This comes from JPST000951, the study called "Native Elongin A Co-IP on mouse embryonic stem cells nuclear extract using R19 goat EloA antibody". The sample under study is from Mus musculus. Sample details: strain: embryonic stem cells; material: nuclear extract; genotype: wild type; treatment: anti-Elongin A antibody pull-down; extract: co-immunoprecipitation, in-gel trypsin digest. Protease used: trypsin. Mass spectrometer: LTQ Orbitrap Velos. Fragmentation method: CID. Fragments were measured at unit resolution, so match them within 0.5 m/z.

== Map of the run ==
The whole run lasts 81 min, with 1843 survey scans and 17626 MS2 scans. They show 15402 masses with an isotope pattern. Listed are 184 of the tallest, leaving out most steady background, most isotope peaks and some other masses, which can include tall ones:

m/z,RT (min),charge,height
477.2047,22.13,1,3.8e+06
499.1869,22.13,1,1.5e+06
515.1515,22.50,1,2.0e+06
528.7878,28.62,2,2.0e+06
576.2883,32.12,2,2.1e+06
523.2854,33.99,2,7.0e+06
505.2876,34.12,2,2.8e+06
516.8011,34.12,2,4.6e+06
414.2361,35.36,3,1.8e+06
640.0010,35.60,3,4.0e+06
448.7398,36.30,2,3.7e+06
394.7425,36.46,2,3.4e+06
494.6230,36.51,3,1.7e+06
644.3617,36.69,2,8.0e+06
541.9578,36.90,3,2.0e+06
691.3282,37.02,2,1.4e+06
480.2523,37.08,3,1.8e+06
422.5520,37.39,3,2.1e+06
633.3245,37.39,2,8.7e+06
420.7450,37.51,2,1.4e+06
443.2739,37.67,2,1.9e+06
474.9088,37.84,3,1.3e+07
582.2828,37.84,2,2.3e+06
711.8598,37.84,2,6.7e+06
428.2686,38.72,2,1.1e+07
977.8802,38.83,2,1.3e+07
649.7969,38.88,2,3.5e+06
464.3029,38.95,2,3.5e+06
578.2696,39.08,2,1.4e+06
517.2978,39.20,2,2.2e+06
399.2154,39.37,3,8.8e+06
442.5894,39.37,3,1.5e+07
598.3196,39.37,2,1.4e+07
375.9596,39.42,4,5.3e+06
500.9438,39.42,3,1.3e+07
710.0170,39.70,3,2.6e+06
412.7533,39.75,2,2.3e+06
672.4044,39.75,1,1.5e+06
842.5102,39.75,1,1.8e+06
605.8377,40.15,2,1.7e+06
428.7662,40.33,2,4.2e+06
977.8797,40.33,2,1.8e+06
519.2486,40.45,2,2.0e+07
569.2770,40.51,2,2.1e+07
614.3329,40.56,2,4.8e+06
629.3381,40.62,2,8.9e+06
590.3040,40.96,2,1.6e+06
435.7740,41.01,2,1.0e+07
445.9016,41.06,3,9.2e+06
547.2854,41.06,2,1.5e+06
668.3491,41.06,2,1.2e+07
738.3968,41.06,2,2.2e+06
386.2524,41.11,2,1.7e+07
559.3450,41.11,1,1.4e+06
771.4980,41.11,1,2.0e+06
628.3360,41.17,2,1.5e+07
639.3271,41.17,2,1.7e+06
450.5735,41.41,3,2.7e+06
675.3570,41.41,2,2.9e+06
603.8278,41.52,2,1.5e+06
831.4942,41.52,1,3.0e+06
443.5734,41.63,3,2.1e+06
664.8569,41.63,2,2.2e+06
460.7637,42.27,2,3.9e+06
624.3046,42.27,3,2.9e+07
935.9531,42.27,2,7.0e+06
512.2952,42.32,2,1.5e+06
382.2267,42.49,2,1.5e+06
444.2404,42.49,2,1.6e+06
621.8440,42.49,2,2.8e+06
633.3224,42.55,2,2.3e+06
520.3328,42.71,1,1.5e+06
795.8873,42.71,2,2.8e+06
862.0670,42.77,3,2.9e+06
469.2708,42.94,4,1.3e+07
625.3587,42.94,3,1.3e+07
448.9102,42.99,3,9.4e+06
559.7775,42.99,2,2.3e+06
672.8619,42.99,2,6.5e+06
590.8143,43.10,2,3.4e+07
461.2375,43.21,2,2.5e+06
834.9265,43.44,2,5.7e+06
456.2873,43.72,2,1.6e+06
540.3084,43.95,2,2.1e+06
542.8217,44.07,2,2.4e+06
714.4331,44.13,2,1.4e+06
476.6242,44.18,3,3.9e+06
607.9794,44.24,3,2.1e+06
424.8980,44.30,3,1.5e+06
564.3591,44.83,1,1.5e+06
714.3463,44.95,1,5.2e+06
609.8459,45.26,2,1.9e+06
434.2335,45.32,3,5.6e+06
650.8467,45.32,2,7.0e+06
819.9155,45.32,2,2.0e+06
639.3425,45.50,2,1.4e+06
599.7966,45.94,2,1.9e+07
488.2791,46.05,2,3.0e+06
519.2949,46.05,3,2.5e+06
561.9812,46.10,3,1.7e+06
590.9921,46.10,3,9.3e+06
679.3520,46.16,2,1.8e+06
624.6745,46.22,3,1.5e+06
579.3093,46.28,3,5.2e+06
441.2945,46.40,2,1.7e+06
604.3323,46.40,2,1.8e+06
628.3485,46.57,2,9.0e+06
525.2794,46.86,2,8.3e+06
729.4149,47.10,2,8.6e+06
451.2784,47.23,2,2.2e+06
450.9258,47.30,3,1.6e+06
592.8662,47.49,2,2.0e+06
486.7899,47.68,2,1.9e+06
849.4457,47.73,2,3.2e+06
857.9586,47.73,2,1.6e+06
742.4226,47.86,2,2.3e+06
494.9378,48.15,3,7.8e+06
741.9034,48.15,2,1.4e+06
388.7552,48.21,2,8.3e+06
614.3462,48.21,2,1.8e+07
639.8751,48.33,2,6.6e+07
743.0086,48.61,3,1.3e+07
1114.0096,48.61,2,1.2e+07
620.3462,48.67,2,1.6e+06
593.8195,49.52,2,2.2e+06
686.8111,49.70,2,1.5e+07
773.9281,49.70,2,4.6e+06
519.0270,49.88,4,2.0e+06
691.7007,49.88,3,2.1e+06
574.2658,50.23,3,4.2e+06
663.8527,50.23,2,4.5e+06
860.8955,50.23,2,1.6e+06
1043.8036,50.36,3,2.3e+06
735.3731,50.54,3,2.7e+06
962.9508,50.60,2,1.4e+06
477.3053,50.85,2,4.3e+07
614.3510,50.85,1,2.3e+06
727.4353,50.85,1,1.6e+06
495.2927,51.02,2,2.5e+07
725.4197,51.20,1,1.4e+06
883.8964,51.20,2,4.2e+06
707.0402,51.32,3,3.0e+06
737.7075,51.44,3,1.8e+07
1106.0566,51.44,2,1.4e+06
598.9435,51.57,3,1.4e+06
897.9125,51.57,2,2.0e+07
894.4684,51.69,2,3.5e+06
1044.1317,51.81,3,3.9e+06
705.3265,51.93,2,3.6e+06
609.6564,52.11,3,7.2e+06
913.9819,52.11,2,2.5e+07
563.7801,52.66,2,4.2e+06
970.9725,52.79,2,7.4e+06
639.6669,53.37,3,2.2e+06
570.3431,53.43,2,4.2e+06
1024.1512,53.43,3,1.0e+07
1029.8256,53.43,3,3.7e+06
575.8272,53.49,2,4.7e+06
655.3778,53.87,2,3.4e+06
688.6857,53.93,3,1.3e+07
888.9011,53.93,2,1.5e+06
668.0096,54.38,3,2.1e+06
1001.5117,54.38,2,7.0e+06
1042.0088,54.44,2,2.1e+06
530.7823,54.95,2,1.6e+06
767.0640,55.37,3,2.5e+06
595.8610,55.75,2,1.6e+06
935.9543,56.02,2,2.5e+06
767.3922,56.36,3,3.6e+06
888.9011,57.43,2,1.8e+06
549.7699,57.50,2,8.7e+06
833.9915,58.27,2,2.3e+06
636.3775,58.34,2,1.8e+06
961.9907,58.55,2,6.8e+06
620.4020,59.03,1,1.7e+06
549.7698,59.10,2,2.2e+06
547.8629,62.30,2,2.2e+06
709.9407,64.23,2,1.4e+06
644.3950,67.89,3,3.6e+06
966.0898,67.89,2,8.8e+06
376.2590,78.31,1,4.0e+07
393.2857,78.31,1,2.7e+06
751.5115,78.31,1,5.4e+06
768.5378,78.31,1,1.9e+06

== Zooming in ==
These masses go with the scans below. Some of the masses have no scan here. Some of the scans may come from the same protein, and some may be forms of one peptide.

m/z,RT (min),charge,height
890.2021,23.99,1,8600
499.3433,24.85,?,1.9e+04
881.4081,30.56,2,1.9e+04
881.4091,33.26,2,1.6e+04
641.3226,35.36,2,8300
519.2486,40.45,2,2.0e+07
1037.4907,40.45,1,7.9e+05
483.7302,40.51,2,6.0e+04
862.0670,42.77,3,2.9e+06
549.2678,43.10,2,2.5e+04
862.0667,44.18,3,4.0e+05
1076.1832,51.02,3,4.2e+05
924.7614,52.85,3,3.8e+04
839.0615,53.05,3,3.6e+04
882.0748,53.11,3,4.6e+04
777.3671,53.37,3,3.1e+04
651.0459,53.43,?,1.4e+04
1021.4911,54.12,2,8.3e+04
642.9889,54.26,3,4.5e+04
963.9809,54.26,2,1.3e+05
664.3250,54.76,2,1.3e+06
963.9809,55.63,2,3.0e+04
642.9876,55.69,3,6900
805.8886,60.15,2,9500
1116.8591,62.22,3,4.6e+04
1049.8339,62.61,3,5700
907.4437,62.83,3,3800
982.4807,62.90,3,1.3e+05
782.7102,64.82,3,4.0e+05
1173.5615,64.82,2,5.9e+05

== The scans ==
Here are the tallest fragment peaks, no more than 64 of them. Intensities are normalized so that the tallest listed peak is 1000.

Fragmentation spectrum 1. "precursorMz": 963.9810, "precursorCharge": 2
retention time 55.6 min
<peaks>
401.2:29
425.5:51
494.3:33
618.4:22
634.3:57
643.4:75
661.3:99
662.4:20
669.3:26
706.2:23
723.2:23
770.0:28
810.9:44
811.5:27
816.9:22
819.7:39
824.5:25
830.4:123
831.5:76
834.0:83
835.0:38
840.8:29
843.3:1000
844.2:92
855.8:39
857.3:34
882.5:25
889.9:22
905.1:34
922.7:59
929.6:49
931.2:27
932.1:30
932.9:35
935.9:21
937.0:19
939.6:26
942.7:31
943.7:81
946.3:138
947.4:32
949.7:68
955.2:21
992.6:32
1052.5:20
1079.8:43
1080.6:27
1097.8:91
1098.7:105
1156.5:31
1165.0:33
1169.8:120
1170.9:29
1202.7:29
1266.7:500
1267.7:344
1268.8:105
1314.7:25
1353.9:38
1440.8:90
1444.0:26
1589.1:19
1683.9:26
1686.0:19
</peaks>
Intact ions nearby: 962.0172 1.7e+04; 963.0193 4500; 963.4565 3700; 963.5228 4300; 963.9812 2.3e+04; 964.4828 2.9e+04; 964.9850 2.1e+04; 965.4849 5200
Peak annotations:
| m/z | ion |
|---|---|
| 618.4 | y5 |
| 830.4 | y7 |
| 943.7 | y8 |
| 1169.8 | y10 |
| 1266.7 | y11 |
| 1353.9 | y12 |
| 1440.8 | y13 |
| 843.3 | y15 2+ |
| 661.3 | b6 |
| 1097.8 | b10 |
| 1683.9 | b15 |
| 643.4 | b6-H2O |
| 1079.8 | b10-H2O |
| 955.2 | precursor-H2O 2+ |
| 662.4 | b6 isotope |
| 831.5 | y7 isotope |
| 1080.6 | b10-H2O isotope |
| 1170.9 | y10 isotope |
| 1267.7 | y11 isotope |
Peptide call: IEPFSSPPELPDVM(ox)KPQ (confidence 99%)

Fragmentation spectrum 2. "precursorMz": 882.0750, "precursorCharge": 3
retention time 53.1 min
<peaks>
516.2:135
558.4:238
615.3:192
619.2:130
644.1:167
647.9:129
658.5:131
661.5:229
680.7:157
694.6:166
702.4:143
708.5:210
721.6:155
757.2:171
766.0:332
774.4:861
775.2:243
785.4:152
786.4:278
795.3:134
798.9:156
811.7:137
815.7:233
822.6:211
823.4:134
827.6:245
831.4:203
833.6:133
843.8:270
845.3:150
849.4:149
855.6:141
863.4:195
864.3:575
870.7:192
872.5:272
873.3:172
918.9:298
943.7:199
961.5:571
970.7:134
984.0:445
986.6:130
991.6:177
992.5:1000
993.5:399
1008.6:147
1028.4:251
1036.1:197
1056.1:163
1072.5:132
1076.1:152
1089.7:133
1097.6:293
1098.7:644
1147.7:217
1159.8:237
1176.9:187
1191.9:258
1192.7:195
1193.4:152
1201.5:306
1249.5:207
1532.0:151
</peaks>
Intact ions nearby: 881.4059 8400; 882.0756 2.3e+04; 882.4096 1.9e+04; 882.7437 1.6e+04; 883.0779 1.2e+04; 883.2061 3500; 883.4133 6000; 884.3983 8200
Relative to scan 1, the neutral mass is about 717.26 Da heavier. Shared peaks include scan 1's b6 and b10. Shifted by that mass, divided by the ion's charge: that scan's y15 2+ to 1201.5 (y23 2+ here).
Peak annotations:
| m/z | ion |
|---|---|
| 864.3 | y9 |
| 961.5 | y10 |
| 1089.7 | y11 |
| 619.2 | y12 2+ |
| 774.4 | y15 2+ |
| 831.4 | y16 2+ |
| 992.5 | y19 2+ |
| 1036.1 | y20 2+ |
| 1201.5 | y23 2+ |
| 661.5 | b6 |
| 855.6 | b8 |
| 1097.6 | b10 |
| 1056.1 | b19 2+ |
| 1249.5 | b24 2+ |
| 516.2 | y6-H2O |
| 1072.5 | y11-NH3 |
| 833.6 | b15-H2O 2+ |
| 1147.7 | b22-H2O 2+ |
Peptide call: IEPFSSPPELPDVM(ox)KPQDSGGSANE (confidence 98%)

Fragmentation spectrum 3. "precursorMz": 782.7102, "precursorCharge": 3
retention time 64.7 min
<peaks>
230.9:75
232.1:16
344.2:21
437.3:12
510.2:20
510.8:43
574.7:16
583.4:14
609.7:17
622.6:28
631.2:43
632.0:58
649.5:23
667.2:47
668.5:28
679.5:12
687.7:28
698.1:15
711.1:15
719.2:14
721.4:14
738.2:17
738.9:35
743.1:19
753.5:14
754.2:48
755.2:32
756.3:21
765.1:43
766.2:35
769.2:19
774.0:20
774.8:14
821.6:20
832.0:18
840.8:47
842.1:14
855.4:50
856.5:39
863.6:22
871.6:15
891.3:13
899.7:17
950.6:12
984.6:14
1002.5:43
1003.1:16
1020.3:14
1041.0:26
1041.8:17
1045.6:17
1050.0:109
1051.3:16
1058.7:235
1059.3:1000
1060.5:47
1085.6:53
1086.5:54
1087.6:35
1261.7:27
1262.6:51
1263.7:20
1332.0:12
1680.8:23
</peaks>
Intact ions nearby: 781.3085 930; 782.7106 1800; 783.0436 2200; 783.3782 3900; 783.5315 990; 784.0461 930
Peak annotations:
| m/z | ion |
|---|---|
| 230.9 | y2 |
| 344.2 | y3 |
| 667.2 | y6 |
| 754.2 | y7 |
| 1085.6 | y10 |
| 1261.7 | b11 |
| 631.2 | b11 2+ |
| 1058.7 | b19 2+ |
Peptide call: ADDTFEALRIEPFSSPPELPD (confidence 90%)

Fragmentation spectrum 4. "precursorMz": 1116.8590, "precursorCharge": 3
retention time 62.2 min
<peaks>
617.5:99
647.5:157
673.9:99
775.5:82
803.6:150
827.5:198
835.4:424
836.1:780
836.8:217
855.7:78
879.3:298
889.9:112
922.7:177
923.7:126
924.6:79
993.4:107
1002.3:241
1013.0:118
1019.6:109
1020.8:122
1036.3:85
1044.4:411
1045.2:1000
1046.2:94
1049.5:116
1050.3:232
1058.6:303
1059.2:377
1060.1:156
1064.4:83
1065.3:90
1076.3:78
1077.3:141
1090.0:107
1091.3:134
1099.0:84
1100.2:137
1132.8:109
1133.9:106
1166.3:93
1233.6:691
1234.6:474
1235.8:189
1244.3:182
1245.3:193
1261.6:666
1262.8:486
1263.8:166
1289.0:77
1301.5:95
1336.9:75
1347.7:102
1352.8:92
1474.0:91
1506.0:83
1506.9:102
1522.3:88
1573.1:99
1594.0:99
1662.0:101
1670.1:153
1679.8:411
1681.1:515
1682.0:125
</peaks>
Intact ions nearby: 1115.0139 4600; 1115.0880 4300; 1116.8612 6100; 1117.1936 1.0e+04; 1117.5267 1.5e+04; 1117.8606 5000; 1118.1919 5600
Compared with scan 3, the neutral mass is about 1002.45 Da heavier. Shared peaks include scan 3's b11 and b19 2+. Shifted by that mass: that scan's y2 to 1233.6 (y12 here), y6 to 1670.1 (y16 here).
Peak annotations:
| m/z | ion |
|---|---|
| 647.5 | y7 |
| 775.5 | y8 |
| 1233.6 | y12 |
| 617.5 | y12 2+ |
| 673.9 | y13 2+ |
| 1670.1 | y16 |
| 835.4 | y16 2+ |
| 879.3 | y17 2+ |
| 1474.0 | y27 2+ |
| 1019.6 | b9 |
| 1132.8 | b10 |
| 1261.6 | b11 |
| 1506.0 | b13 |
| 1679.8 | b15 |
| 1002.3 | b18 2+ |
| 1058.6 | b19 2+ |
| 1594.0 | b29 2+ |
| 922.7 | y18 2+ or y9 |
| 1573.1 | y29-H2O 2+ or y15 |
| 1234.6 | y12 isotope |
| 1262.8 | b11 isotope |
Peptide call: ADDTFEALRIEPFSSPPELPDVM(ox)KPQDSGGS (confidence 90%)

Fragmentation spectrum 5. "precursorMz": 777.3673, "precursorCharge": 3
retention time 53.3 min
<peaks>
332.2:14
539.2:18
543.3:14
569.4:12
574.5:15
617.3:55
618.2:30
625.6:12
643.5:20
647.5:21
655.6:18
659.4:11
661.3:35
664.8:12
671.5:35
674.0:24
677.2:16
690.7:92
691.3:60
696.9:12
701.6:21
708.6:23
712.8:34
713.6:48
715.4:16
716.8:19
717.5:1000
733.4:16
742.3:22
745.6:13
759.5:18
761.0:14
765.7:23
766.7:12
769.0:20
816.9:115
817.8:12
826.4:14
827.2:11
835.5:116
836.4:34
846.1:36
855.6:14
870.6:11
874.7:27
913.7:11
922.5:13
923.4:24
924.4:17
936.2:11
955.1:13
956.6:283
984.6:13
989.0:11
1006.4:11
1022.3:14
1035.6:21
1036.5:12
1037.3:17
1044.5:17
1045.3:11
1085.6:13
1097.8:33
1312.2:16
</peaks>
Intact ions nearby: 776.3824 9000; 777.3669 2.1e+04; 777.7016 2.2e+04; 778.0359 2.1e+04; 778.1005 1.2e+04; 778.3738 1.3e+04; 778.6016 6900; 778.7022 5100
Against scan 2, the neutral mass is about 314.12 Da lighter. The peaks in common include scan 2's b6 and b10. Moved by the same mass, divided by the ion's charge: scan 2's y10 to 647.5 (y7 here), y15 2+ to 617.3 (y12 2+ here), y16 2+ to 674.0 (y13 2+ here), y19 2+ to 835.5 (y16 2+ here).
Peak annotations:
| m/z | ion |
|---|---|
| 647.5 | y7 |
| 617.3 | y12 2+ |
| 674.0 | y13 2+ |
| 835.5 | y16 2+ |
| 661.3 | b6 |
| 1097.8 | b10 |
| 1035.6 | y20-H2O 2+ |
| 956.6 | a9 |
Peptide call: IEPFSSPPELPDVM(ox)KPQDSGGS (confidence 85%)

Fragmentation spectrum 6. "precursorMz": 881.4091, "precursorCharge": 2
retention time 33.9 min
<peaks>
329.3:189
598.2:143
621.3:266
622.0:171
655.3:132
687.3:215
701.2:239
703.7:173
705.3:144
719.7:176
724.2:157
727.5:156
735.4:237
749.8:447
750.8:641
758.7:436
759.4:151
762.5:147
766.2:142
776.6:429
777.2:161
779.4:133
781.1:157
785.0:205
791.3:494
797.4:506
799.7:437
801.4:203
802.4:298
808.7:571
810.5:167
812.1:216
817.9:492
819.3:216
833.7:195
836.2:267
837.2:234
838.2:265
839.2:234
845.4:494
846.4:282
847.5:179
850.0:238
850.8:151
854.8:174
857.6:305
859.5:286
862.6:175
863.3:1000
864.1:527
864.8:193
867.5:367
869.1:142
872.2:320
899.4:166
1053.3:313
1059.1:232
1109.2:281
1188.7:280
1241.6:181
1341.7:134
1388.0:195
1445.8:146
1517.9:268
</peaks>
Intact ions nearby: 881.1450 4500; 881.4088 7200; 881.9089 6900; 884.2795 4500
Peak annotations:
| m/z | ion |
|---|---|
| 759.4 | y7 |
| 758.7 | y15 2+ |
| 802.4 | b7 |
| 859.5 | b8 |
| 1188.7 | b12 |
| 1445.8 | b14 |
| 808.7 | b16 2+ |
| 899.4 | b9-NH3 |
| 687.3 | a6 |
| 872.2 | precursor-H2O 2+ |
Peptide call: VM(ox)KPQDSGGSANEQAVQ (confidence 50%) or VMKP(ox)QDSGGSANEQAVQ (confidence 50%)
These differ only in where the modification sits.

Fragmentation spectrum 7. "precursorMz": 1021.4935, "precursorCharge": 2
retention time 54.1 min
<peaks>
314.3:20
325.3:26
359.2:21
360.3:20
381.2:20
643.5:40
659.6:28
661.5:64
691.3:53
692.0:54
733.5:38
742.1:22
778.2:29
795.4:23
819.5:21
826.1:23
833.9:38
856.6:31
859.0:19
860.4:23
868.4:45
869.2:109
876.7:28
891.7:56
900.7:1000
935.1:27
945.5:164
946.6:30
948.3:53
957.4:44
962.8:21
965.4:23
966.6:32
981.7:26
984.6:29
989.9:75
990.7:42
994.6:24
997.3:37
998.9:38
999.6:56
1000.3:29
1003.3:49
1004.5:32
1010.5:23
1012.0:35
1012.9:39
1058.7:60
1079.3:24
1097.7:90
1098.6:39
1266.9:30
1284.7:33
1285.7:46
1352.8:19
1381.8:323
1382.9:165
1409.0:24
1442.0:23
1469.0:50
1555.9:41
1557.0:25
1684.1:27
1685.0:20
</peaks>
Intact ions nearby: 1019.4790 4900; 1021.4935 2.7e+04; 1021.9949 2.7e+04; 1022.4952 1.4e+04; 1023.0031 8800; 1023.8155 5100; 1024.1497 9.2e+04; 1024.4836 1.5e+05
Against scan 1, the neutral mass is about 115.03 Da heavier. Shared peaks include that scan's b6 and b10. Moved by the same mass: that scan's y5 to 733.5 (y6 here), y7 to 945.5 (y8 here), y8 to 1058.7 (y9 here), y10 to 1284.7 (y11 here), y11 to 1381.8 (y12 here).
Peak annotations:
| m/z | ion |
|---|---|
| 359.2 | y3 |
| 733.5 | y6 |
| 945.5 | y8 |
| 1058.7 | y9 |
| 1284.7 | y11 |
| 1381.8 | y12 |
| 1469.0 | y13 |
| 900.7 | y16 2+ |
| 661.5 | b6 |
| 984.6 | b9 |
| 1097.7 | b10 |
| 643.5 | b6-H2O |
| 966.6 | b9-H2O |
| 946.6 | y8 isotope |
| 1098.6 | b10 isotope |
| 1382.9 | y12 isotope |
Peptide call: IEPFSSPPELPDVM(ox)KPQD (confidence 99%)

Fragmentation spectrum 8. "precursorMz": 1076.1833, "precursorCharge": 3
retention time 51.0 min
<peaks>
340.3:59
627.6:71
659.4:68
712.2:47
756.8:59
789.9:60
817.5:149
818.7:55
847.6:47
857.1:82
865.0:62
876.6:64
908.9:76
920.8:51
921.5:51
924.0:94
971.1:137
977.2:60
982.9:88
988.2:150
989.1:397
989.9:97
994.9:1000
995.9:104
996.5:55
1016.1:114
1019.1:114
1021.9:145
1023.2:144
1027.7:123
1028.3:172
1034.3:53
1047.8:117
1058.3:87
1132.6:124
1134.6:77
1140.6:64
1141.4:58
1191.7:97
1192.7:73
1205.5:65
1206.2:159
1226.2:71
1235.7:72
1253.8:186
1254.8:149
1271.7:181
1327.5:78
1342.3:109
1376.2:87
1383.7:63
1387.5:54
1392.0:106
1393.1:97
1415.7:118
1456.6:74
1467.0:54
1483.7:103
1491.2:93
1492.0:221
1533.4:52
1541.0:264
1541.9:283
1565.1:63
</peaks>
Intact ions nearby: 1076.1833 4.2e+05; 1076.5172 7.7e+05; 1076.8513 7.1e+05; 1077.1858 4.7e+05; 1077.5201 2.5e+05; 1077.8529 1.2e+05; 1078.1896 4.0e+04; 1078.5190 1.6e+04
Peak annotations:
| m/z | ion |
|---|---|
| 1047.8 | y11 |
| 1387.5 | y14 |
| 817.5 | b7 |
| 1140.6 | b10 |
| 1253.8 | b11 |
| 627.6 | b11 2+ |
| 1565.1 | b14 |
| 920.8 | b16 2+ |
| 1327.5 | b25 2+ |
| 1392.0 | b26 2+ |
| 971.1 | b27 3+ |
| 1491.2 | b28 2+ |
| 994.9 | b28 3+ |
| 1541.0 | b29 2+ |
| 1027.7 | b29 3+ |
| 1235.7 | b11-H2O |
| 818.7 | b7 isotope |
| 1254.8 | b11 isotope |
Peptide call: RIEPFSSPPELPDVM(ox)KPQDSGGSANEQAVQ (confidence 75%)

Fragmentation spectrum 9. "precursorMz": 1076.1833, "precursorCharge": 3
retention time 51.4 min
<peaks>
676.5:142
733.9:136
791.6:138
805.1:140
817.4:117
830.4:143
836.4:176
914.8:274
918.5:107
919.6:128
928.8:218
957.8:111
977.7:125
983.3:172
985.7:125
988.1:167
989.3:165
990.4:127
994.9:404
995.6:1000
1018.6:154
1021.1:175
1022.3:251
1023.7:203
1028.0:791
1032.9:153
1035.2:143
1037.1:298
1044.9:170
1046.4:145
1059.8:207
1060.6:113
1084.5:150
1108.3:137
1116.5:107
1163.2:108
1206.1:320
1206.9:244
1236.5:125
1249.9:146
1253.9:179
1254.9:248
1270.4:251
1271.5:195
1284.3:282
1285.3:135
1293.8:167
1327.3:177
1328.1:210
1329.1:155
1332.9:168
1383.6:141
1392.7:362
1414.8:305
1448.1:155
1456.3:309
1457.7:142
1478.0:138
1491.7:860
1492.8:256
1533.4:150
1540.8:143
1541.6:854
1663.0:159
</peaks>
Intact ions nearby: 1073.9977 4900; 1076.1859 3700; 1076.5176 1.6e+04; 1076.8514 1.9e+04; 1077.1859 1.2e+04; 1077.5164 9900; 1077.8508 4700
Peak annotations: -
Peptide call: unidentified

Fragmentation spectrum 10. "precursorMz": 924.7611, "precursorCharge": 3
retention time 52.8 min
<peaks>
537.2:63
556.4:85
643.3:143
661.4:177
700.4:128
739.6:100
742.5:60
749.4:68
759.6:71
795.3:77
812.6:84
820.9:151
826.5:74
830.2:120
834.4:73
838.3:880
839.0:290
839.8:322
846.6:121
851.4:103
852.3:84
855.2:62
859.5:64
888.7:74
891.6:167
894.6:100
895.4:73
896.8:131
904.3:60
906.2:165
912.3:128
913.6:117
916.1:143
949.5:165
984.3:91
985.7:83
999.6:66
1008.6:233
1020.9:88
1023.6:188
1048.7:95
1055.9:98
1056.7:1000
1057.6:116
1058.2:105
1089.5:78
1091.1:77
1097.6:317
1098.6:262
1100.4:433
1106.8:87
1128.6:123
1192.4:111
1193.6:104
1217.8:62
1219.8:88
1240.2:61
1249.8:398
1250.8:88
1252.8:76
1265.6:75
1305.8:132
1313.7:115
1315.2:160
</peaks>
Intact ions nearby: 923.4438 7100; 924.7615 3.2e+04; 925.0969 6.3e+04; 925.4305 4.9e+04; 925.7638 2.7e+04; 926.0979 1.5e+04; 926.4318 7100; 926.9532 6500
Against scan 2, the neutral mass is about 128.06 Da heavier. The peaks in common include scan 2's b6, b8 and b10. Moved by the same mass, divided by the ion's charge: that scan's b24 2+ to 1313.7 (b25 2+ here), y10 to 1089.5 (y11 here), y15 2+ to 838.3 (y16 2+ here), y19 2+ to 1056.7 (y20 2+ here), y20 2+ to 1100.4 (y21 2+ here).
Peak annotations:
| m/z | ion |
|---|---|
| 749.4 | y8 |
| 1089.5 | y11 |
| 838.3 | y16 2+ |
| 1056.7 | y20 2+ |
| 1100.4 | y21 2+ |
| 1265.6 | y24 2+ |
| 661.4 | b6 |
| 855.2 | b8 |
| 1097.6 | b10 |
| 1192.4 | b23 2+ |
| 1313.7 | b25 2+ |
| 1091.1 | y21-H2O 2+ |
| 556.4 | b5-H2O |
| 643.3 | b6-H2O |
| 1240.2 | b24-H2O 2+ |
| 1098.6 | b10 isotope |
Peptide call: IEPFSSPPELPDVM(ox)KPQDSGGSANEQ (confidence 85%)

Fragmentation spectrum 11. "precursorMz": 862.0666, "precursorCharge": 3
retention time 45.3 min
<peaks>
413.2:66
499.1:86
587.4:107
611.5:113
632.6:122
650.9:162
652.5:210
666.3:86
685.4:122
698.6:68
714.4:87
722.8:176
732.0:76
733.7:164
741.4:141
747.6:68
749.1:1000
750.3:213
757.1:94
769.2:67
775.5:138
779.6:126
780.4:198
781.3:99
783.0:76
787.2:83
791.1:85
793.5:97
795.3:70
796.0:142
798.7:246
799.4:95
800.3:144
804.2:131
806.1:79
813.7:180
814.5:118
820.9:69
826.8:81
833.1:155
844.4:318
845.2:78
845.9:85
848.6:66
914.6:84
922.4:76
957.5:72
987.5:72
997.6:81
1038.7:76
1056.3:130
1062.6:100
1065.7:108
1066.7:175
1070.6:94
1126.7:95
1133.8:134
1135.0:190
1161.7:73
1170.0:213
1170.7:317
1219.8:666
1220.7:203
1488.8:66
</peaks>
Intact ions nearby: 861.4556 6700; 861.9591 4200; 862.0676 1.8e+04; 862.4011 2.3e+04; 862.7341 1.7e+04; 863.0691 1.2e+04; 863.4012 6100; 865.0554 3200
Peak annotations:
| m/z | ion |
|---|---|
| 987.5 | y19 2+ |
| 611.5 | b6 |
| 922.4 | b9 |
| 769.2 | b14 2+ |
| 1070.6 | b21 2+ |
| 1135.0 | b22 2+ |
| 1170.0 | b23 2+ |
| 1219.8 | b24 2+ |
| 741.4 | y7-H2O |
Peptide call: SSPPELPDVM(ox)KPQDSGGSANEQAVQ (confidence 65%)

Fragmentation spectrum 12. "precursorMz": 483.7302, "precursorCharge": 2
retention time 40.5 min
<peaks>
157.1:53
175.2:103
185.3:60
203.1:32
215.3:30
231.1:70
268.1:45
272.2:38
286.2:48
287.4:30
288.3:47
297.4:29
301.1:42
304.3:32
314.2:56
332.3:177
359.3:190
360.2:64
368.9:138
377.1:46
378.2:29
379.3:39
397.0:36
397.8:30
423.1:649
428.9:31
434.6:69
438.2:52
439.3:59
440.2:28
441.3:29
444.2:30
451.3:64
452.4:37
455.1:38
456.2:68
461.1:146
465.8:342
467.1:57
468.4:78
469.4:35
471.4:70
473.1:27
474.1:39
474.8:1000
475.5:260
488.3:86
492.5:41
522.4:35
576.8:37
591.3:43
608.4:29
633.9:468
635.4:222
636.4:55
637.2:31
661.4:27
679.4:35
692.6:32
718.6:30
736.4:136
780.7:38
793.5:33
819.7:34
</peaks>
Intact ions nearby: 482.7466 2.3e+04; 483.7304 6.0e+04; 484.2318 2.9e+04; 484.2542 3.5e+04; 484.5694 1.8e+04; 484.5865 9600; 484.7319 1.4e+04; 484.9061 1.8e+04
Peak annotations:
| m/z | ion |
|---|---|
| 175.2 | y1 |
| 288.3 | y2 |
| 359.3 | y3 |
| 488.3 | y4 |
| 635.4 | y5 |
| 736.4 | y6 |
| 368.9 | y6 2+ |
| 231.1 | b2 |
| 332.3 | b3 |
| 608.4 | b5 |
| 679.4 | b6 |
| 314.2 | b3-H2O |
| 461.1 | b4-H2O |
| 661.4 | b6-H2O |
| 203.1 | a2 |
| 474.8 | precursor-H2O 2+ |
| 360.2 | y3 isotope |
| 636.4 | y5 isotope |
Peptide call: DDTFEALR (confidence 99%)

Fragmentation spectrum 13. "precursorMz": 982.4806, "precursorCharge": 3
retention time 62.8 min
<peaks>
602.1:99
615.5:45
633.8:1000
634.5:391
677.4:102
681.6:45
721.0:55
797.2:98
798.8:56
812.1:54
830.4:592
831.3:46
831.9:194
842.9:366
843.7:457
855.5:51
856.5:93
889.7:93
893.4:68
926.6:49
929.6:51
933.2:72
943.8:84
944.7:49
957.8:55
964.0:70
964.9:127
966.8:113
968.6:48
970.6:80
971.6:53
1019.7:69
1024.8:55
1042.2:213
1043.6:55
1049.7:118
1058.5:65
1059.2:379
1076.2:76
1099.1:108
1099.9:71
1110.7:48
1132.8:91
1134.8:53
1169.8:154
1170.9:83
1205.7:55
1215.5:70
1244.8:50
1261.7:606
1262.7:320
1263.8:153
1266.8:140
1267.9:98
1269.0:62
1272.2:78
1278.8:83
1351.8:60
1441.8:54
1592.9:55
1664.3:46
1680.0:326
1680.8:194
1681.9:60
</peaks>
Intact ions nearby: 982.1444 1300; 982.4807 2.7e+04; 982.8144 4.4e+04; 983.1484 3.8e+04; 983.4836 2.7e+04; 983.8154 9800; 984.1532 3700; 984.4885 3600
Compared with scan 4, the neutral mass is about 403.14 Da lighter. The peaks in common include scan 4's b9, b10, b11 and b15. Shifted by that mass, divided by the ion's charge: that scan's y12 to 830.4 (y7 here), y16 to 1266.8 (y11 here), y16 2+ to 633.8 (y11 2+ here), y17 2+ to 677.4 (y12 2+ here), y27 2+ to 1272.2 (y22 2+ here).
Peak annotations:
| m/z | ion |
|---|---|
| 830.4 | y7 |
| 943.8 | y8 |
| 1169.8 | y10 |
| 1266.8 | y11 |
| 633.8 | y11 2+ |
| 677.4 | y12 2+ |
| 721.0 | y13 2+ |
| 842.9 | y15 2+ |
| 964.0 | y17 2+ |
| 1042.2 | y18 2+ |
| 1272.2 | y22 2+ |
| 1019.7 | b9 |
| 1132.8 | b10 |
| 1261.7 | b11 |
| 1592.9 | b14 |
| 797.2 | b14 2+ |
| 1680.0 | b15 |
| 1351.8 | b24 2+ |
| 926.6 | y8-NH3 |
| 1049.7 | b19-H2O 2+ |
| 1278.8 | b23-H2O 2+ |
| 831.3 | y7 isotope |
| 944.7 | y8 isotope |
| 1170.9 | y10 isotope |
| 1262.7 | b11 isotope |
| 1267.9 | y11 isotope |
| 1680.8 | b15 isotope |
Peptide call: ADDTFEALRIEPFSSPPELPDVM(ox)KPQ (confidence 85%)

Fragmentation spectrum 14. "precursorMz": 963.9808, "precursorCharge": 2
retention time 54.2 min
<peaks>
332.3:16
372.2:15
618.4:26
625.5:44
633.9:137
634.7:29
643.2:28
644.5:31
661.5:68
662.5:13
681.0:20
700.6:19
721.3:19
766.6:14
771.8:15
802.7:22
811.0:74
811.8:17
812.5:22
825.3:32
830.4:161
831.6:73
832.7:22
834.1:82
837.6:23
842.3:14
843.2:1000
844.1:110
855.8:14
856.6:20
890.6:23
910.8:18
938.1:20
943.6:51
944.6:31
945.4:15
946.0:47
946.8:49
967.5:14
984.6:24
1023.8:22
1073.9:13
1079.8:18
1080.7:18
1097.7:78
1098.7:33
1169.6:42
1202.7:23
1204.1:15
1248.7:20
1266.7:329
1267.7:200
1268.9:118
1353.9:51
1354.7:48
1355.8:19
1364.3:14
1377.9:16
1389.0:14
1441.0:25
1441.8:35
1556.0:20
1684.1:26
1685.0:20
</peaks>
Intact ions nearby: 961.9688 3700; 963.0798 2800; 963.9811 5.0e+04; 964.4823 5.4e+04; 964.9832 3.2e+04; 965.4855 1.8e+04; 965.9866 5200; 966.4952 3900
The same precursor as scan 1. The peaks in common include that scan's b15, y5, y7, y8, y10, y11, y12 and y15 2+.
Peak annotations:
| m/z | ion |
|---|---|
| 372.2 | y3 |
| 618.4 | y5 |
| 830.4 | y7 |
| 943.6 | y8 |
| 1169.6 | y10 |
| 1266.7 | y11 |
| 633.9 | y11 2+ |
| 1353.9 | y12 |
| 843.2 | y15 2+ |
| 661.5 | b6 |
| 984.6 | b9 |
| 1097.7 | b10 |
| 1684.1 | b15 |
| 812.5 | y7-H2O |
| 643.2 | b6-H2O |
| 837.6 | b8-H2O |
| 834.1 | y15-H2O 2+ or b15-NH3 2+ |
| 662.5 | b6 isotope |
| 831.6 | y7 isotope |
| 944.6 | y8 isotope |
| 1098.7 | b10 isotope |
| 1267.7 | y11 isotope |
| 1354.7 | y12 isotope |
Peptide call: IEPFSSPPELPDVM(ox)KPQ (confidence 99%)

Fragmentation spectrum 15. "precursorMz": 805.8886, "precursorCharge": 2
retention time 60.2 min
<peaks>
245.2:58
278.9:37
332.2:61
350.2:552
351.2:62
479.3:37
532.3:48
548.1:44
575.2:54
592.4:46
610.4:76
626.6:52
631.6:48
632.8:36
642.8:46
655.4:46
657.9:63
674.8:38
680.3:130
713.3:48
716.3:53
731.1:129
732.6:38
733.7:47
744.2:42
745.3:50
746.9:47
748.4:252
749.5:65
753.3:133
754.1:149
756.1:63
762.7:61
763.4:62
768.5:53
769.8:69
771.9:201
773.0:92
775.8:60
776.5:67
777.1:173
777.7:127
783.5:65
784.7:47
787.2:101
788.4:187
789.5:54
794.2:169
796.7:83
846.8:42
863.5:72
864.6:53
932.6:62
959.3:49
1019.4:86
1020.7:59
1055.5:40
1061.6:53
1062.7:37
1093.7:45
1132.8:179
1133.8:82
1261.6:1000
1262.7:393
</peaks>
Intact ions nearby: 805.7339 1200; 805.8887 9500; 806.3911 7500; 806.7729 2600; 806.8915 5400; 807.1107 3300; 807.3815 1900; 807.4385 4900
Compared with scan 13, this peptide measures about 1334.66 Da lighter. The peaks in common include scan 13's b9, b10 and b11.
Peak annotations:
| m/z | ion |
|---|---|
| 350.2 | y3 |
| 479.3 | y4 |
| 592.4 | y5 |
| 748.4 | y6 |
| 932.6 | y8 |
| 1061.6 | y9 |
| 655.4 | y11 2+ |
| 863.5 | b8 |
| 1019.4 | b9 |
| 1132.8 | b10 |
| 1261.6 | b11 |
| 332.2 | y3-H2O |
| 532.3 | b5-H2O |
| 796.7 | precursor-H2O 2+ |
| 351.2 | y3 isotope |
| 749.5 | y6 isotope |
| 1062.7 | y9 isotope |
| 1133.8 | b10 isotope |
| 1262.7 | b11 isotope |
Peptide call: ADDTFEALRIEPFS (confidence 99%)

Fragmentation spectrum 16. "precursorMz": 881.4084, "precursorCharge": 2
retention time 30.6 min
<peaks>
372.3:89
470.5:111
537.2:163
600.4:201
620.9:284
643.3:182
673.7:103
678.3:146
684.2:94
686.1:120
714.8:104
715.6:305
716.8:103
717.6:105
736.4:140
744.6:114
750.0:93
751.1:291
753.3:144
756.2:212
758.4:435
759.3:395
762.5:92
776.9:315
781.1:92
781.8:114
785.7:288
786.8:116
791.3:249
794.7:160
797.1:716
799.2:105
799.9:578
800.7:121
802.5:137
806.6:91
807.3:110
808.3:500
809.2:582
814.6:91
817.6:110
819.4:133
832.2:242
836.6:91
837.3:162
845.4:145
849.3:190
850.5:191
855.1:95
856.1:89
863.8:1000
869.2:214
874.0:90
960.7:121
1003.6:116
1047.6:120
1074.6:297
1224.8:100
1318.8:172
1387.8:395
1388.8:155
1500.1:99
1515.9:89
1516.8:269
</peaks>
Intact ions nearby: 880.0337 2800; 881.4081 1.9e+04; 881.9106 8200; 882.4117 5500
Peak annotations:
| m/z | ion |
|---|---|
| 960.7 | y10 |
| 1047.6 | y11 |
| 1387.8 | y14 |
| 1515.9 | y15 |
| 758.4 | y15 2+ |
| 832.2 | y16 2+ |
| 600.4 | b5 |
| 715.6 | b6 |
| 802.5 | b7 |
| 1003.6 | b10 |
| 1074.6 | b11 |
| 1516.8 | b15 |
| 1388.8 | y14 isotope |
Peptide call: VM(ox)KPQDSGGSANEQAVQ (confidence 98%)

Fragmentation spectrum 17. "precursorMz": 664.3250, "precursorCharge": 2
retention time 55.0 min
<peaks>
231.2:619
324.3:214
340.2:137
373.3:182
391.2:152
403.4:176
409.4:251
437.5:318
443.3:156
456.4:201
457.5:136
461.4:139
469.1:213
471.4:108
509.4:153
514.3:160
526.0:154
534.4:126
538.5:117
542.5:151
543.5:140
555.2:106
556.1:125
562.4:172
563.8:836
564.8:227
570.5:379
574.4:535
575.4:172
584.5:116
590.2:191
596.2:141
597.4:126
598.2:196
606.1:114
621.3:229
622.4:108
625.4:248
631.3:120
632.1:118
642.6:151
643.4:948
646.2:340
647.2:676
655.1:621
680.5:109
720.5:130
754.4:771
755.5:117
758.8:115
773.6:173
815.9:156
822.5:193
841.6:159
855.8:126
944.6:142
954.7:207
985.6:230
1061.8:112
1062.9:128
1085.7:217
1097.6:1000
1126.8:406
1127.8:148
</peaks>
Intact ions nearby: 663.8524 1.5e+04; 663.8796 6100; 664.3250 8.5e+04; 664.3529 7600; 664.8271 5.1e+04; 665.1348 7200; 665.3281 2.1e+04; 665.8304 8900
Compared with scan 3, this peptide measures about 1018.47 Da lighter. The peaks in common include scan 3's y2, y7 and y10.
Peak annotations:
| m/z | ion |
|---|---|
| 231.2 | y2 |
| 570.5 | y5 |
| 754.4 | y7 |
| 841.6 | y8 |
| 1085.7 | y10 |
| 340.2 | b3 |
| 574.4 | b5 |
| 1097.6 | b10 |
| 643.4 | b6-H2O |
| 655.1 | precursor-H2O 2+ |
| 575.4 | b5 isotope |
| 755.5 | y7 isotope |
Peptide call: IEPFSSPPELPD (confidence 99%)

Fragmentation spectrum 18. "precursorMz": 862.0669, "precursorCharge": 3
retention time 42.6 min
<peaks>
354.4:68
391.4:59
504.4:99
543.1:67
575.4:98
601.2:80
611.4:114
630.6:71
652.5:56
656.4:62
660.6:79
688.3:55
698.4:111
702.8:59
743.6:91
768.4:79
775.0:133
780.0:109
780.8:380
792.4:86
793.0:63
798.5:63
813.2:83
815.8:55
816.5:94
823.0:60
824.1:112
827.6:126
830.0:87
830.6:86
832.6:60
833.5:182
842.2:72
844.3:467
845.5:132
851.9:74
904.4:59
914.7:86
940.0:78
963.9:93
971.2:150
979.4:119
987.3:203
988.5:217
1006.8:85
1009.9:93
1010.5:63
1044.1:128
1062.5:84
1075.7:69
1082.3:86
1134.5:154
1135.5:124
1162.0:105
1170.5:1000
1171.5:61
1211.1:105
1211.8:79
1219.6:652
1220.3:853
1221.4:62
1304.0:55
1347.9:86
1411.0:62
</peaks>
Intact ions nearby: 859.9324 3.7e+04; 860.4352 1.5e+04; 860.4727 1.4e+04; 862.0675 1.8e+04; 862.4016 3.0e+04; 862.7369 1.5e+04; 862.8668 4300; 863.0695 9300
Peak annotations:
| m/z | ion |
|---|---|
| 688.3 | y6 |
| 987.3 | y19 2+ |
| 1044.1 | y20 2+ |
| 611.4 | b6 |
| 813.2 | b15 2+ |
| 1134.5 | b22 2+ |
| 1170.5 | b23 2+ |
| 1219.6 | b24 2+ |
| 823.0 | y16-H2O 2+ |
| 702.8 | b13-H2O 2+ |
| 940.0 | b19-H2O 2+ |
Peptide call: SSPPELPDVM(ox)KPQDSGGSANEQAVQ (confidence 85%)

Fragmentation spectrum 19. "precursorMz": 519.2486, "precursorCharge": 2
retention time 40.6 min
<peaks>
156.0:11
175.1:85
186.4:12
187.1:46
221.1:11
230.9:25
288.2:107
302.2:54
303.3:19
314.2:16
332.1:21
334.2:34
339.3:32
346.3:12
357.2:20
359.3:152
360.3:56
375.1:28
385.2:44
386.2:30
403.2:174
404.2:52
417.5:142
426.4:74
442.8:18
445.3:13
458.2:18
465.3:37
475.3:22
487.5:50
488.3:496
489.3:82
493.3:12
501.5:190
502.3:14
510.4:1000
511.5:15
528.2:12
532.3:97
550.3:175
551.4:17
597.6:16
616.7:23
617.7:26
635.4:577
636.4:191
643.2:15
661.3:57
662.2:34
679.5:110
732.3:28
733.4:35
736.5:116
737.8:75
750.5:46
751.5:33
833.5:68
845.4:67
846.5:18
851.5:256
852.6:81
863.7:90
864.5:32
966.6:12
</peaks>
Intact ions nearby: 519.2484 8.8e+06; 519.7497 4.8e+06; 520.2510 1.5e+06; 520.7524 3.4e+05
Compared with scan 12, this peptide measures about 71.04 Da heavier. Shared peaks include scan 12's y1, y2, y3, y4, y5 and y6. Shifted by that mass: that scan's b2 to 302.2 (b3 here), b3 to 403.2 (b4 here), b5 to 679.5 (b6 here), b6 to 750.5 (b7 here).
Peak annotations:
| m/z | ion |
|---|---|
| 175.1 | y1 |
| 288.2 | y2 |
| 359.3 | y3 |
| 488.3 | y4 |
| 635.4 | y5 |
| 736.5 | y6 |
| 851.5 | y7 |
| 426.4 | y7 2+ |
| 187.1 | b2 |
| 302.2 | b3 |
| 403.2 | b4 |
| 550.3 | b5 |
| 679.5 | b6 |
| 750.5 | b7 |
| 833.5 | y7-H2O |
| 385.2 | b4-H2O |
| 532.3 | b5-H2O |
| 661.3 | b6-H2O |
| 732.3 | b7-H2O |
| 733.4 | b7-NH3 |
| 845.4 | b8-H2O |
| 510.4 | precursor-H2O 2+ |
| 404.2 | b4 isotope |
| 489.3 | y4 isotope |
| 551.4 | b5 isotope |
| 636.4 | y5 isotope |
| 846.5 | b8-H2O isotope |
| 852.6 | y7 isotope |
Peptide call: ADDTFEALR (confidence 99%)

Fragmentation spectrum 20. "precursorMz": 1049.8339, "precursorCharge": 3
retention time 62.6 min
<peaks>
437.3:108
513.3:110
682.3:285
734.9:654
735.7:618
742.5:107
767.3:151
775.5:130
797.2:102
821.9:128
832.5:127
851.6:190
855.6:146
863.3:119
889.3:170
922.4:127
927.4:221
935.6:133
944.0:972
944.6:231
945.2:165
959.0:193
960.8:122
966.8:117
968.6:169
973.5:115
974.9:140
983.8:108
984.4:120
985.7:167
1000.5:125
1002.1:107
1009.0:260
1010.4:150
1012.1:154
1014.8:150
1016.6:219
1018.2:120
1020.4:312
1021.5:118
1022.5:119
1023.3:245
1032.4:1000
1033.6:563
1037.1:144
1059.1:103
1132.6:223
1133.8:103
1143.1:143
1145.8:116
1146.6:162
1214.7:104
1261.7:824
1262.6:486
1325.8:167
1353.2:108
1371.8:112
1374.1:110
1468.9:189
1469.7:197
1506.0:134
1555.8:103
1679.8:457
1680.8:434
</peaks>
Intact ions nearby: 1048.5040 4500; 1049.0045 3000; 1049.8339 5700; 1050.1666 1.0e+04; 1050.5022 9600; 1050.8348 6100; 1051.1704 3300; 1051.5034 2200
Against scan 4, this peptide measures about 201.08 Da lighter. Shared peaks include scan 4's b10, b11, b15 and b18 2+. Moved by the same mass, divided by the ion's charge: that scan's y12 to 1032.4 (y9 here), y16 2+ to 734.9 (y13 2+ here).
Peak annotations:
| m/z | ion |
|---|---|
| 1032.4 | y9 |
| 1371.8 | y12 |
| 734.9 | y13 2+ |
| 1555.8 | y14 |
| 821.9 | y15 2+ |
| 944.0 | y17 2+ |
| 1143.1 | y20 2+ |
| 863.3 | b8 |
| 1132.6 | b10 |
| 1261.7 | b11 |
| 797.2 | b14 2+ |
| 1679.8 | b15 |
| 889.3 | b16 2+ |
| 1002.1 | b18 2+ |
| 1033.6 | y9 isotope |
| 1133.8 | b10 isotope |
| 1262.6 | b11 isotope |
| 1680.8 | b15 isotope |
Peptide call: ADDTFEALRIEPFSSPPELPDVM(ox)KPQDS (confidence 85%)

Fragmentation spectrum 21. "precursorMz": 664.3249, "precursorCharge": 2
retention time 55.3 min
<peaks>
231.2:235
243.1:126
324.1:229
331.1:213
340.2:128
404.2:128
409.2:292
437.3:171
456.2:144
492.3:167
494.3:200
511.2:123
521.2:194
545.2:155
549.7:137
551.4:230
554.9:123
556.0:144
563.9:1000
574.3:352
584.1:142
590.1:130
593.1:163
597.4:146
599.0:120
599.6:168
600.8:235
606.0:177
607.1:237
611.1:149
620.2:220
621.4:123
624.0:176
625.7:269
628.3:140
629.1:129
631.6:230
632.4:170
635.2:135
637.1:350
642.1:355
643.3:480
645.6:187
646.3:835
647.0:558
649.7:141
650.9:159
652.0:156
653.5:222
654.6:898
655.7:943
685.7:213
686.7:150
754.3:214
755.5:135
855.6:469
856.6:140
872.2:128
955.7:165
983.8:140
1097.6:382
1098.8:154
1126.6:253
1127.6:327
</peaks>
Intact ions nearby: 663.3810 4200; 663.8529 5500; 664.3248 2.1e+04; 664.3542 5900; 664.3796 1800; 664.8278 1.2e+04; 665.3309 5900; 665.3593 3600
Peak annotations: -
Peptide call: unassigned

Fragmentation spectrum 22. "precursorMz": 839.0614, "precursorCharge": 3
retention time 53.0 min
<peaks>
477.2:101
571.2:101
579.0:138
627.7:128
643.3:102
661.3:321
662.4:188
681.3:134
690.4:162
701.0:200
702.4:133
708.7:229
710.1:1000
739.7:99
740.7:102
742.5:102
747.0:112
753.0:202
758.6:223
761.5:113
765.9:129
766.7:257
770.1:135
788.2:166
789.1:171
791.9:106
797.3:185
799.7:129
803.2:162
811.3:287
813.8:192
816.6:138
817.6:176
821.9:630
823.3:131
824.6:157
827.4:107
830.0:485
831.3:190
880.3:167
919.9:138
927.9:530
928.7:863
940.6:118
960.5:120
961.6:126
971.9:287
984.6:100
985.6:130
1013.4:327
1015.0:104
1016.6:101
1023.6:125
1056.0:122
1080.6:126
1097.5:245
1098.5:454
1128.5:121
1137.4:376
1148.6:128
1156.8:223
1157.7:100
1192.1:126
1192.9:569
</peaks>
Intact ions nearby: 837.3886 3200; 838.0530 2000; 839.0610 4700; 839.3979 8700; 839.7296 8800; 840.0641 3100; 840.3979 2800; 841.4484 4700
Against scan 2, this peptide measures about 129.04 Da lighter. Shared peaks include scan 2's b10 and b19 2+. Moved by the same mass, divided by the ion's charge: that scan's y11 to 960.5 (y10 here), y15 2+ to 710.1 (y14 2+ here), y16 2+ to 766.7 (y15 2+ here), y19 2+ to 927.9 (y18 2+ here), y23 2+ to 1137.4 (y22 2+ here).
Peak annotations:
| m/z | ion |
|---|---|
| 960.5 | y10 |
| 710.1 | y14 2+ |
| 766.7 | y15 2+ |
| 927.9 | y18 2+ |
| 1015.0 | y20 2+ |
| 1137.4 | y22 2+ |
| 984.6 | b9 |
| 1097.5 | b10 |
| 1056.0 | b19 2+ |
| 1156.8 | b22 2+ |
| 1192.1 | b23 2+ |
| 643.3 | b6-H2O |
| 661.3 | b6 or y13 2+ |
Peptide call: IEPFSSPPELPDVM(ox)KPQDSGGSAN (confidence 98%)

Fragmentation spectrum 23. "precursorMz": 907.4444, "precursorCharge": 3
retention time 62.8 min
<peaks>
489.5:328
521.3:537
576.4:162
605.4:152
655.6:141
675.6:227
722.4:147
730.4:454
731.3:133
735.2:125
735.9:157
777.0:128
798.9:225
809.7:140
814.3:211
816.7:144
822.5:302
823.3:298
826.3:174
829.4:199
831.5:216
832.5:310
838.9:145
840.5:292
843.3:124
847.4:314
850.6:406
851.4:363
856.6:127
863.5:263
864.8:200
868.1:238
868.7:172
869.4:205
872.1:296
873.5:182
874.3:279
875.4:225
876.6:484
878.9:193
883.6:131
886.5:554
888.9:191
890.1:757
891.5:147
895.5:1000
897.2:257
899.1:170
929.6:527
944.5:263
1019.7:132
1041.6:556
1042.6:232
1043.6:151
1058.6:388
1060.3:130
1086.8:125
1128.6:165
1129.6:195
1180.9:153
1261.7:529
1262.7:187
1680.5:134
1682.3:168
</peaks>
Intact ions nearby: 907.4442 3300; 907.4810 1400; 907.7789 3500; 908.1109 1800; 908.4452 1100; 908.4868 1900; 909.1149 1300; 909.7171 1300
Compared with scan 13, this peptide measures about 225.11 Da lighter. Shared peaks include that scan's b9 and b11. Shifted by that mass, divided by the ion's charge: that scan's y7 to 605.4 (y5 here), y10 to 944.5 (y8 here), y11 to 1041.6 (y9 here), y11 2+ to 521.3 (y9 2+ here), y15 2+ to 730.4 (y13 2+ here).
Peak annotations:
| m/z | ion |
|---|---|
| 605.4 | y5 |
| 847.4 | y7 |
| 944.5 | y8 |
| 1041.6 | y9 |
| 521.3 | y9 2+ |
| 1128.6 | y10 |
| 730.4 | y13 2+ |
| 851.4 | y15 2+ |
| 929.6 | y16 2+ |
| 863.5 | b8 |
| 1019.7 | b9 |
| 1261.7 | b11 |
| 840.5 | b15 2+ |
| 888.9 | b16 2+ |
| 1058.6 | b19 2+ |
| 829.4 | y7-H2O |
| 831.5 | b15-H2O 2+ |
| 722.4 | a7 |
| 1042.6 | y9 isotope |
| 1262.7 | b11 isotope |
Peptide call: ADDTFEALRIEPFSSPPELPDVM(ox)K (confidence 85%)

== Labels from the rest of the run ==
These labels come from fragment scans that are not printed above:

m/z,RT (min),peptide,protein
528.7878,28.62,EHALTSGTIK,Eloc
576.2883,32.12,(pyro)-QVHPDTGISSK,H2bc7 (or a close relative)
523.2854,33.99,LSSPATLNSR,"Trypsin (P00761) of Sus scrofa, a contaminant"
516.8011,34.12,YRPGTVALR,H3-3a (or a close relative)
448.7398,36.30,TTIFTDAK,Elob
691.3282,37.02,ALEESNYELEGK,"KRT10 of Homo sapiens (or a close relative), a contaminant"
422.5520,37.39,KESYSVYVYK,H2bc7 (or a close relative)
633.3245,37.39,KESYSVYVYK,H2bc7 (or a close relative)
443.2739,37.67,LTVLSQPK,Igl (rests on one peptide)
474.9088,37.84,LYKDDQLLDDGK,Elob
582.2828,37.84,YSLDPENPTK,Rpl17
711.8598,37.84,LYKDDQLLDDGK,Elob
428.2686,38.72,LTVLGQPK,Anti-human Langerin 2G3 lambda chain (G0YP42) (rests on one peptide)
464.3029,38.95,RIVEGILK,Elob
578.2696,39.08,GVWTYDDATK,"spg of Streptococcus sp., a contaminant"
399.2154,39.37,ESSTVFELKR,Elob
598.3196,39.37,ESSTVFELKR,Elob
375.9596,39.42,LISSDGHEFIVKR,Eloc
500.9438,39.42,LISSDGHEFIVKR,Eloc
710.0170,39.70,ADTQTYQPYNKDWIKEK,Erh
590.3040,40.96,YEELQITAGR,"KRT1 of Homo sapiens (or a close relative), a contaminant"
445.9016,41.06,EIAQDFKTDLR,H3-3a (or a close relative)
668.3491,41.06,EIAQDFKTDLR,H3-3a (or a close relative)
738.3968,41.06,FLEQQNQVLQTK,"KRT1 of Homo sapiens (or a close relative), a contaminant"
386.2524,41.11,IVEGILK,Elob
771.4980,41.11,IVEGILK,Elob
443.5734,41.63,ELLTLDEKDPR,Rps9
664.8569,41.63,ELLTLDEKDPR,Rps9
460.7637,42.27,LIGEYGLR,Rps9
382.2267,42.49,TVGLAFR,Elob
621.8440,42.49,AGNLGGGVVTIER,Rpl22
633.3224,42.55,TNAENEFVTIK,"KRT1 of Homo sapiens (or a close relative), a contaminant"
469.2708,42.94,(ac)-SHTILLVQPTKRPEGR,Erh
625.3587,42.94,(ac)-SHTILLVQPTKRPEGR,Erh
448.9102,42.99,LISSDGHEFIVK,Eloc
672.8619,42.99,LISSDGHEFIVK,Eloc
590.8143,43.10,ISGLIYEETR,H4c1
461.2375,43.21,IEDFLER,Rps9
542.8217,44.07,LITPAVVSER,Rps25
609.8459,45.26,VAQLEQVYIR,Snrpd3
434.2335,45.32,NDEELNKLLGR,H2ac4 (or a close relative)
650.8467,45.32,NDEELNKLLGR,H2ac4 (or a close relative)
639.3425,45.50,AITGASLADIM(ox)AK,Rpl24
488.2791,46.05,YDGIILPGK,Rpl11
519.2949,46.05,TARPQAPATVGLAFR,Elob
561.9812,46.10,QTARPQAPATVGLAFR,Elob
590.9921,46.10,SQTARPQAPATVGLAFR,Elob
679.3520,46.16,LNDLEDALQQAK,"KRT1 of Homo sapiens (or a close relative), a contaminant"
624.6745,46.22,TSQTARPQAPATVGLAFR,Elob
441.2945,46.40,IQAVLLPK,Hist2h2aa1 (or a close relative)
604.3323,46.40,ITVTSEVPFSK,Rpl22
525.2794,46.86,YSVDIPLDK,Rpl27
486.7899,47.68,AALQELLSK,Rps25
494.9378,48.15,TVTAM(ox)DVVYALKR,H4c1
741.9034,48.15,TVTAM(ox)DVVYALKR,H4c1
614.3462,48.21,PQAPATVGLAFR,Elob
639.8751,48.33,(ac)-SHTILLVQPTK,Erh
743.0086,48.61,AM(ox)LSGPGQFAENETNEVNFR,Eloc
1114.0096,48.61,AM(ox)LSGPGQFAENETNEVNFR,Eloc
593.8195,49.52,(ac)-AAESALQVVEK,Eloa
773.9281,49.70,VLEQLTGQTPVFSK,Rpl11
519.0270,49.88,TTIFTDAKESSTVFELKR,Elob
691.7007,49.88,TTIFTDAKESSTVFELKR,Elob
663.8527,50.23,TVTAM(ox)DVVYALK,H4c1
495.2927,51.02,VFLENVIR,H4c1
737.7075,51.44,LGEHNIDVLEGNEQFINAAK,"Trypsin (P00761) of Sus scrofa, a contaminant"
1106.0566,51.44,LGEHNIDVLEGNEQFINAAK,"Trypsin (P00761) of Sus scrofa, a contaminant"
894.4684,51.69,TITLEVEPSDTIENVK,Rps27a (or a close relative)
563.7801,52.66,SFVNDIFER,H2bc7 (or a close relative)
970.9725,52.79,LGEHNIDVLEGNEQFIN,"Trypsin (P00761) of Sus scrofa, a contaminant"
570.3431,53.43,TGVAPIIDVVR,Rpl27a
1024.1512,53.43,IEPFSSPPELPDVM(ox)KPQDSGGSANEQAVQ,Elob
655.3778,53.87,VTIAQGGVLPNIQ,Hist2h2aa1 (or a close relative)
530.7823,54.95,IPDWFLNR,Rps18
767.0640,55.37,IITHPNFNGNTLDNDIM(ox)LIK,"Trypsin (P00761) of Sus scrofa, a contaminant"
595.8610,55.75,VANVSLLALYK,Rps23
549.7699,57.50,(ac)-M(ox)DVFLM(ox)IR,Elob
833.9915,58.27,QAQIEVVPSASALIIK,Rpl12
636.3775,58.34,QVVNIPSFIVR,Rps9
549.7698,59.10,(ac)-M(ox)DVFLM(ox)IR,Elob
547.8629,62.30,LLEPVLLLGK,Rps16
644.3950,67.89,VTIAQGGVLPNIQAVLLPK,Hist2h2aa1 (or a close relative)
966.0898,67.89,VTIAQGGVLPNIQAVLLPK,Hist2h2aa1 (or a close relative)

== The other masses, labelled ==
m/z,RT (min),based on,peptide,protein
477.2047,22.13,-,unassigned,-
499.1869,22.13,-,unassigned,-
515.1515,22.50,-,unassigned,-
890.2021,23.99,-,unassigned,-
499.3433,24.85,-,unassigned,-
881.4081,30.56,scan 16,VM(ox)KPQDSGGSANEQAVQ,Elob
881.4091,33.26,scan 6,VM(ox)KPQDSGGSANEQAVQ (site uncertain),Elob
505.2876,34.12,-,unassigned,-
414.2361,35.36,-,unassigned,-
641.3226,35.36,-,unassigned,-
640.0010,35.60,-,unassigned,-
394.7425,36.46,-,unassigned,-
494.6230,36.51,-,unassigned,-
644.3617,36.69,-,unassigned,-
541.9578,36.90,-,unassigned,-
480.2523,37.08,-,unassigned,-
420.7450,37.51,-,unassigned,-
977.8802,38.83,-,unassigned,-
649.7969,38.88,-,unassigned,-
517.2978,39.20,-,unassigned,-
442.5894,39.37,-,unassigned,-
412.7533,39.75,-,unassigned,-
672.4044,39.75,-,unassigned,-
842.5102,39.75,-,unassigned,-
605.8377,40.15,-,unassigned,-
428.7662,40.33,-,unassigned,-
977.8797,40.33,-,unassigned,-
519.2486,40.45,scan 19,ADDTFEALR,Elob
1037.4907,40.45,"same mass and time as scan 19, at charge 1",ADDTFEALR,Elob
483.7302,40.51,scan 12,DDTFEALR,Elob
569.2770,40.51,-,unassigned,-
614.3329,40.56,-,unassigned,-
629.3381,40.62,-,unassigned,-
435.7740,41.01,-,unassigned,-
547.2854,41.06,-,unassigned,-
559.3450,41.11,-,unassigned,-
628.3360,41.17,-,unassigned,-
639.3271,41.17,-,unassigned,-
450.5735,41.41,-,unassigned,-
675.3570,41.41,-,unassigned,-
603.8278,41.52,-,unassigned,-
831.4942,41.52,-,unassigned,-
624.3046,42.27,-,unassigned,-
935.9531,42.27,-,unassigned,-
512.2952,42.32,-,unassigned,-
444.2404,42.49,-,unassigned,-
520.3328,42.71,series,"probably a PEG-type polymer or detergent, in a series 44.026 Da apart in neutral mass",-
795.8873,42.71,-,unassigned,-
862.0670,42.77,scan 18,SSPPELPDVM(ox)KPQDSGGSANEQAVQ,Elob
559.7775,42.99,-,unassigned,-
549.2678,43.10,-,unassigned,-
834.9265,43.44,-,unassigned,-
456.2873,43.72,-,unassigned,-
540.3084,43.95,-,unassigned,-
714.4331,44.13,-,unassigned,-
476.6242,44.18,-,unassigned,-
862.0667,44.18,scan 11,SSPPELPDVM(ox)KPQDSGGSANEQAVQ (uncertain),"Elob, if the peptide is right"
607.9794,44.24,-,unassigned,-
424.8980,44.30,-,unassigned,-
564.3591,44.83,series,"probably a PEG-type polymer or detergent, in a series 44.026 Da apart in neutral mass",-
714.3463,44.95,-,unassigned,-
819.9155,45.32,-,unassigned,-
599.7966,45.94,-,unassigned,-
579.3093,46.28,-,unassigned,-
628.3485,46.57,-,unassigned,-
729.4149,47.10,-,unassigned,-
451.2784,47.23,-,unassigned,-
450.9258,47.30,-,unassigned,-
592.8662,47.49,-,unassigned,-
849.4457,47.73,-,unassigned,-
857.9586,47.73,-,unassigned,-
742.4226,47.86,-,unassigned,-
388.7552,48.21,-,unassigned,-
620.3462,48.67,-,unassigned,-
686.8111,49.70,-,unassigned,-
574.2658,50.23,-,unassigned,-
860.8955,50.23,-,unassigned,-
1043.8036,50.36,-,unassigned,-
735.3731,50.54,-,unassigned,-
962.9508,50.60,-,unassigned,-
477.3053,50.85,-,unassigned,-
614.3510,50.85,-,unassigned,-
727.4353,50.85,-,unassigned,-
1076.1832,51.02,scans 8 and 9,RIEPFSSPPELPDVM(ox)KPQDSGGSANEQAVQ (uncertain),"Elob, if the peptide is right"
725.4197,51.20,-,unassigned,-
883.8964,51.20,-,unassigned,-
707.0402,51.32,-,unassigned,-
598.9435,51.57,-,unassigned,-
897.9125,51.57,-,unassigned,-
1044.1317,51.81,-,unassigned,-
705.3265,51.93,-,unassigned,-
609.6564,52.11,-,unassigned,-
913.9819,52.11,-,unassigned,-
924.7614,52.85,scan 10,IEPFSSPPELPDVM(ox)KPQDSGGSANEQ,Elob
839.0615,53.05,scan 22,IEPFSSPPELPDVM(ox)KPQDSGGSAN,Elob
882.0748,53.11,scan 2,IEPFSSPPELPDVM(ox)KPQDSGGSANE,Elob
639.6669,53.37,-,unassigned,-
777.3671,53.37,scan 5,IEPFSSPPELPDVM(ox)KPQDSGGS,Elob
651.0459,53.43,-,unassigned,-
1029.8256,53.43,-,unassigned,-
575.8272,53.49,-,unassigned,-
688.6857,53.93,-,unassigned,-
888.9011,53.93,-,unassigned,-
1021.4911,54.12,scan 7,IEPFSSPPELPDVM(ox)KPQD,Elob
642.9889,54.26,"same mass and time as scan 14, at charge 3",IEPFSSPPELPDVM(ox)KPQ,Elob
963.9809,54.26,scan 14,IEPFSSPPELPDVM(ox)KPQ,Elob
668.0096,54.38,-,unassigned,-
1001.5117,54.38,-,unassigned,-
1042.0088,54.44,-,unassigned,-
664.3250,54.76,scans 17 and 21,IEPFSSPPELPD,Elob
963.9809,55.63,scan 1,IEPFSSPPELPDVM(ox)KPQ,Elob
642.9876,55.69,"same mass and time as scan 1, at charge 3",IEPFSSPPELPDVM(ox)KPQ,Elob
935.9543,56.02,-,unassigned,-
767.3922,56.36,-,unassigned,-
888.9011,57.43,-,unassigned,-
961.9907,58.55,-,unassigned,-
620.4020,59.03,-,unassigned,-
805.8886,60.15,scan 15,ADDTFEALRIEPFS,Elob
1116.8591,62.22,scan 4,ADDTFEALRIEPFSSPPELPDVM(ox)KPQDSGGS,Elob
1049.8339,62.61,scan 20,ADDTFEALRIEPFSSPPELPDVM(ox)KPQDS,Elob
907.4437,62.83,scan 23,ADDTFEALRIEPFSSPPELPDVM(ox)K,Elob
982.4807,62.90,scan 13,ADDTFEALRIEPFSSPPELPDVM(ox)KPQ,Elob
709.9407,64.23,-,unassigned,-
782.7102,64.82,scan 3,ADDTFEALRIEPFSSPPELPD,Elob
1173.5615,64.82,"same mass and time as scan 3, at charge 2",ADDTFEALRIEPFSSPPELPD,Elob
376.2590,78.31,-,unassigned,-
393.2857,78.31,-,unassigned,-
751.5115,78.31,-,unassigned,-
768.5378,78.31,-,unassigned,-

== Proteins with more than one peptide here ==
- Scans 1, 2, 3, 4, 5, 6, 7, 10, 12, 13, 14, 15, 16, 17, 18, 19, 20, 22 and 23: 17 peptides of Elongin-B (Elob, P62869). These scans cover residues 81-118 of its 118 residues. Scans 8 and 11 may belong here too.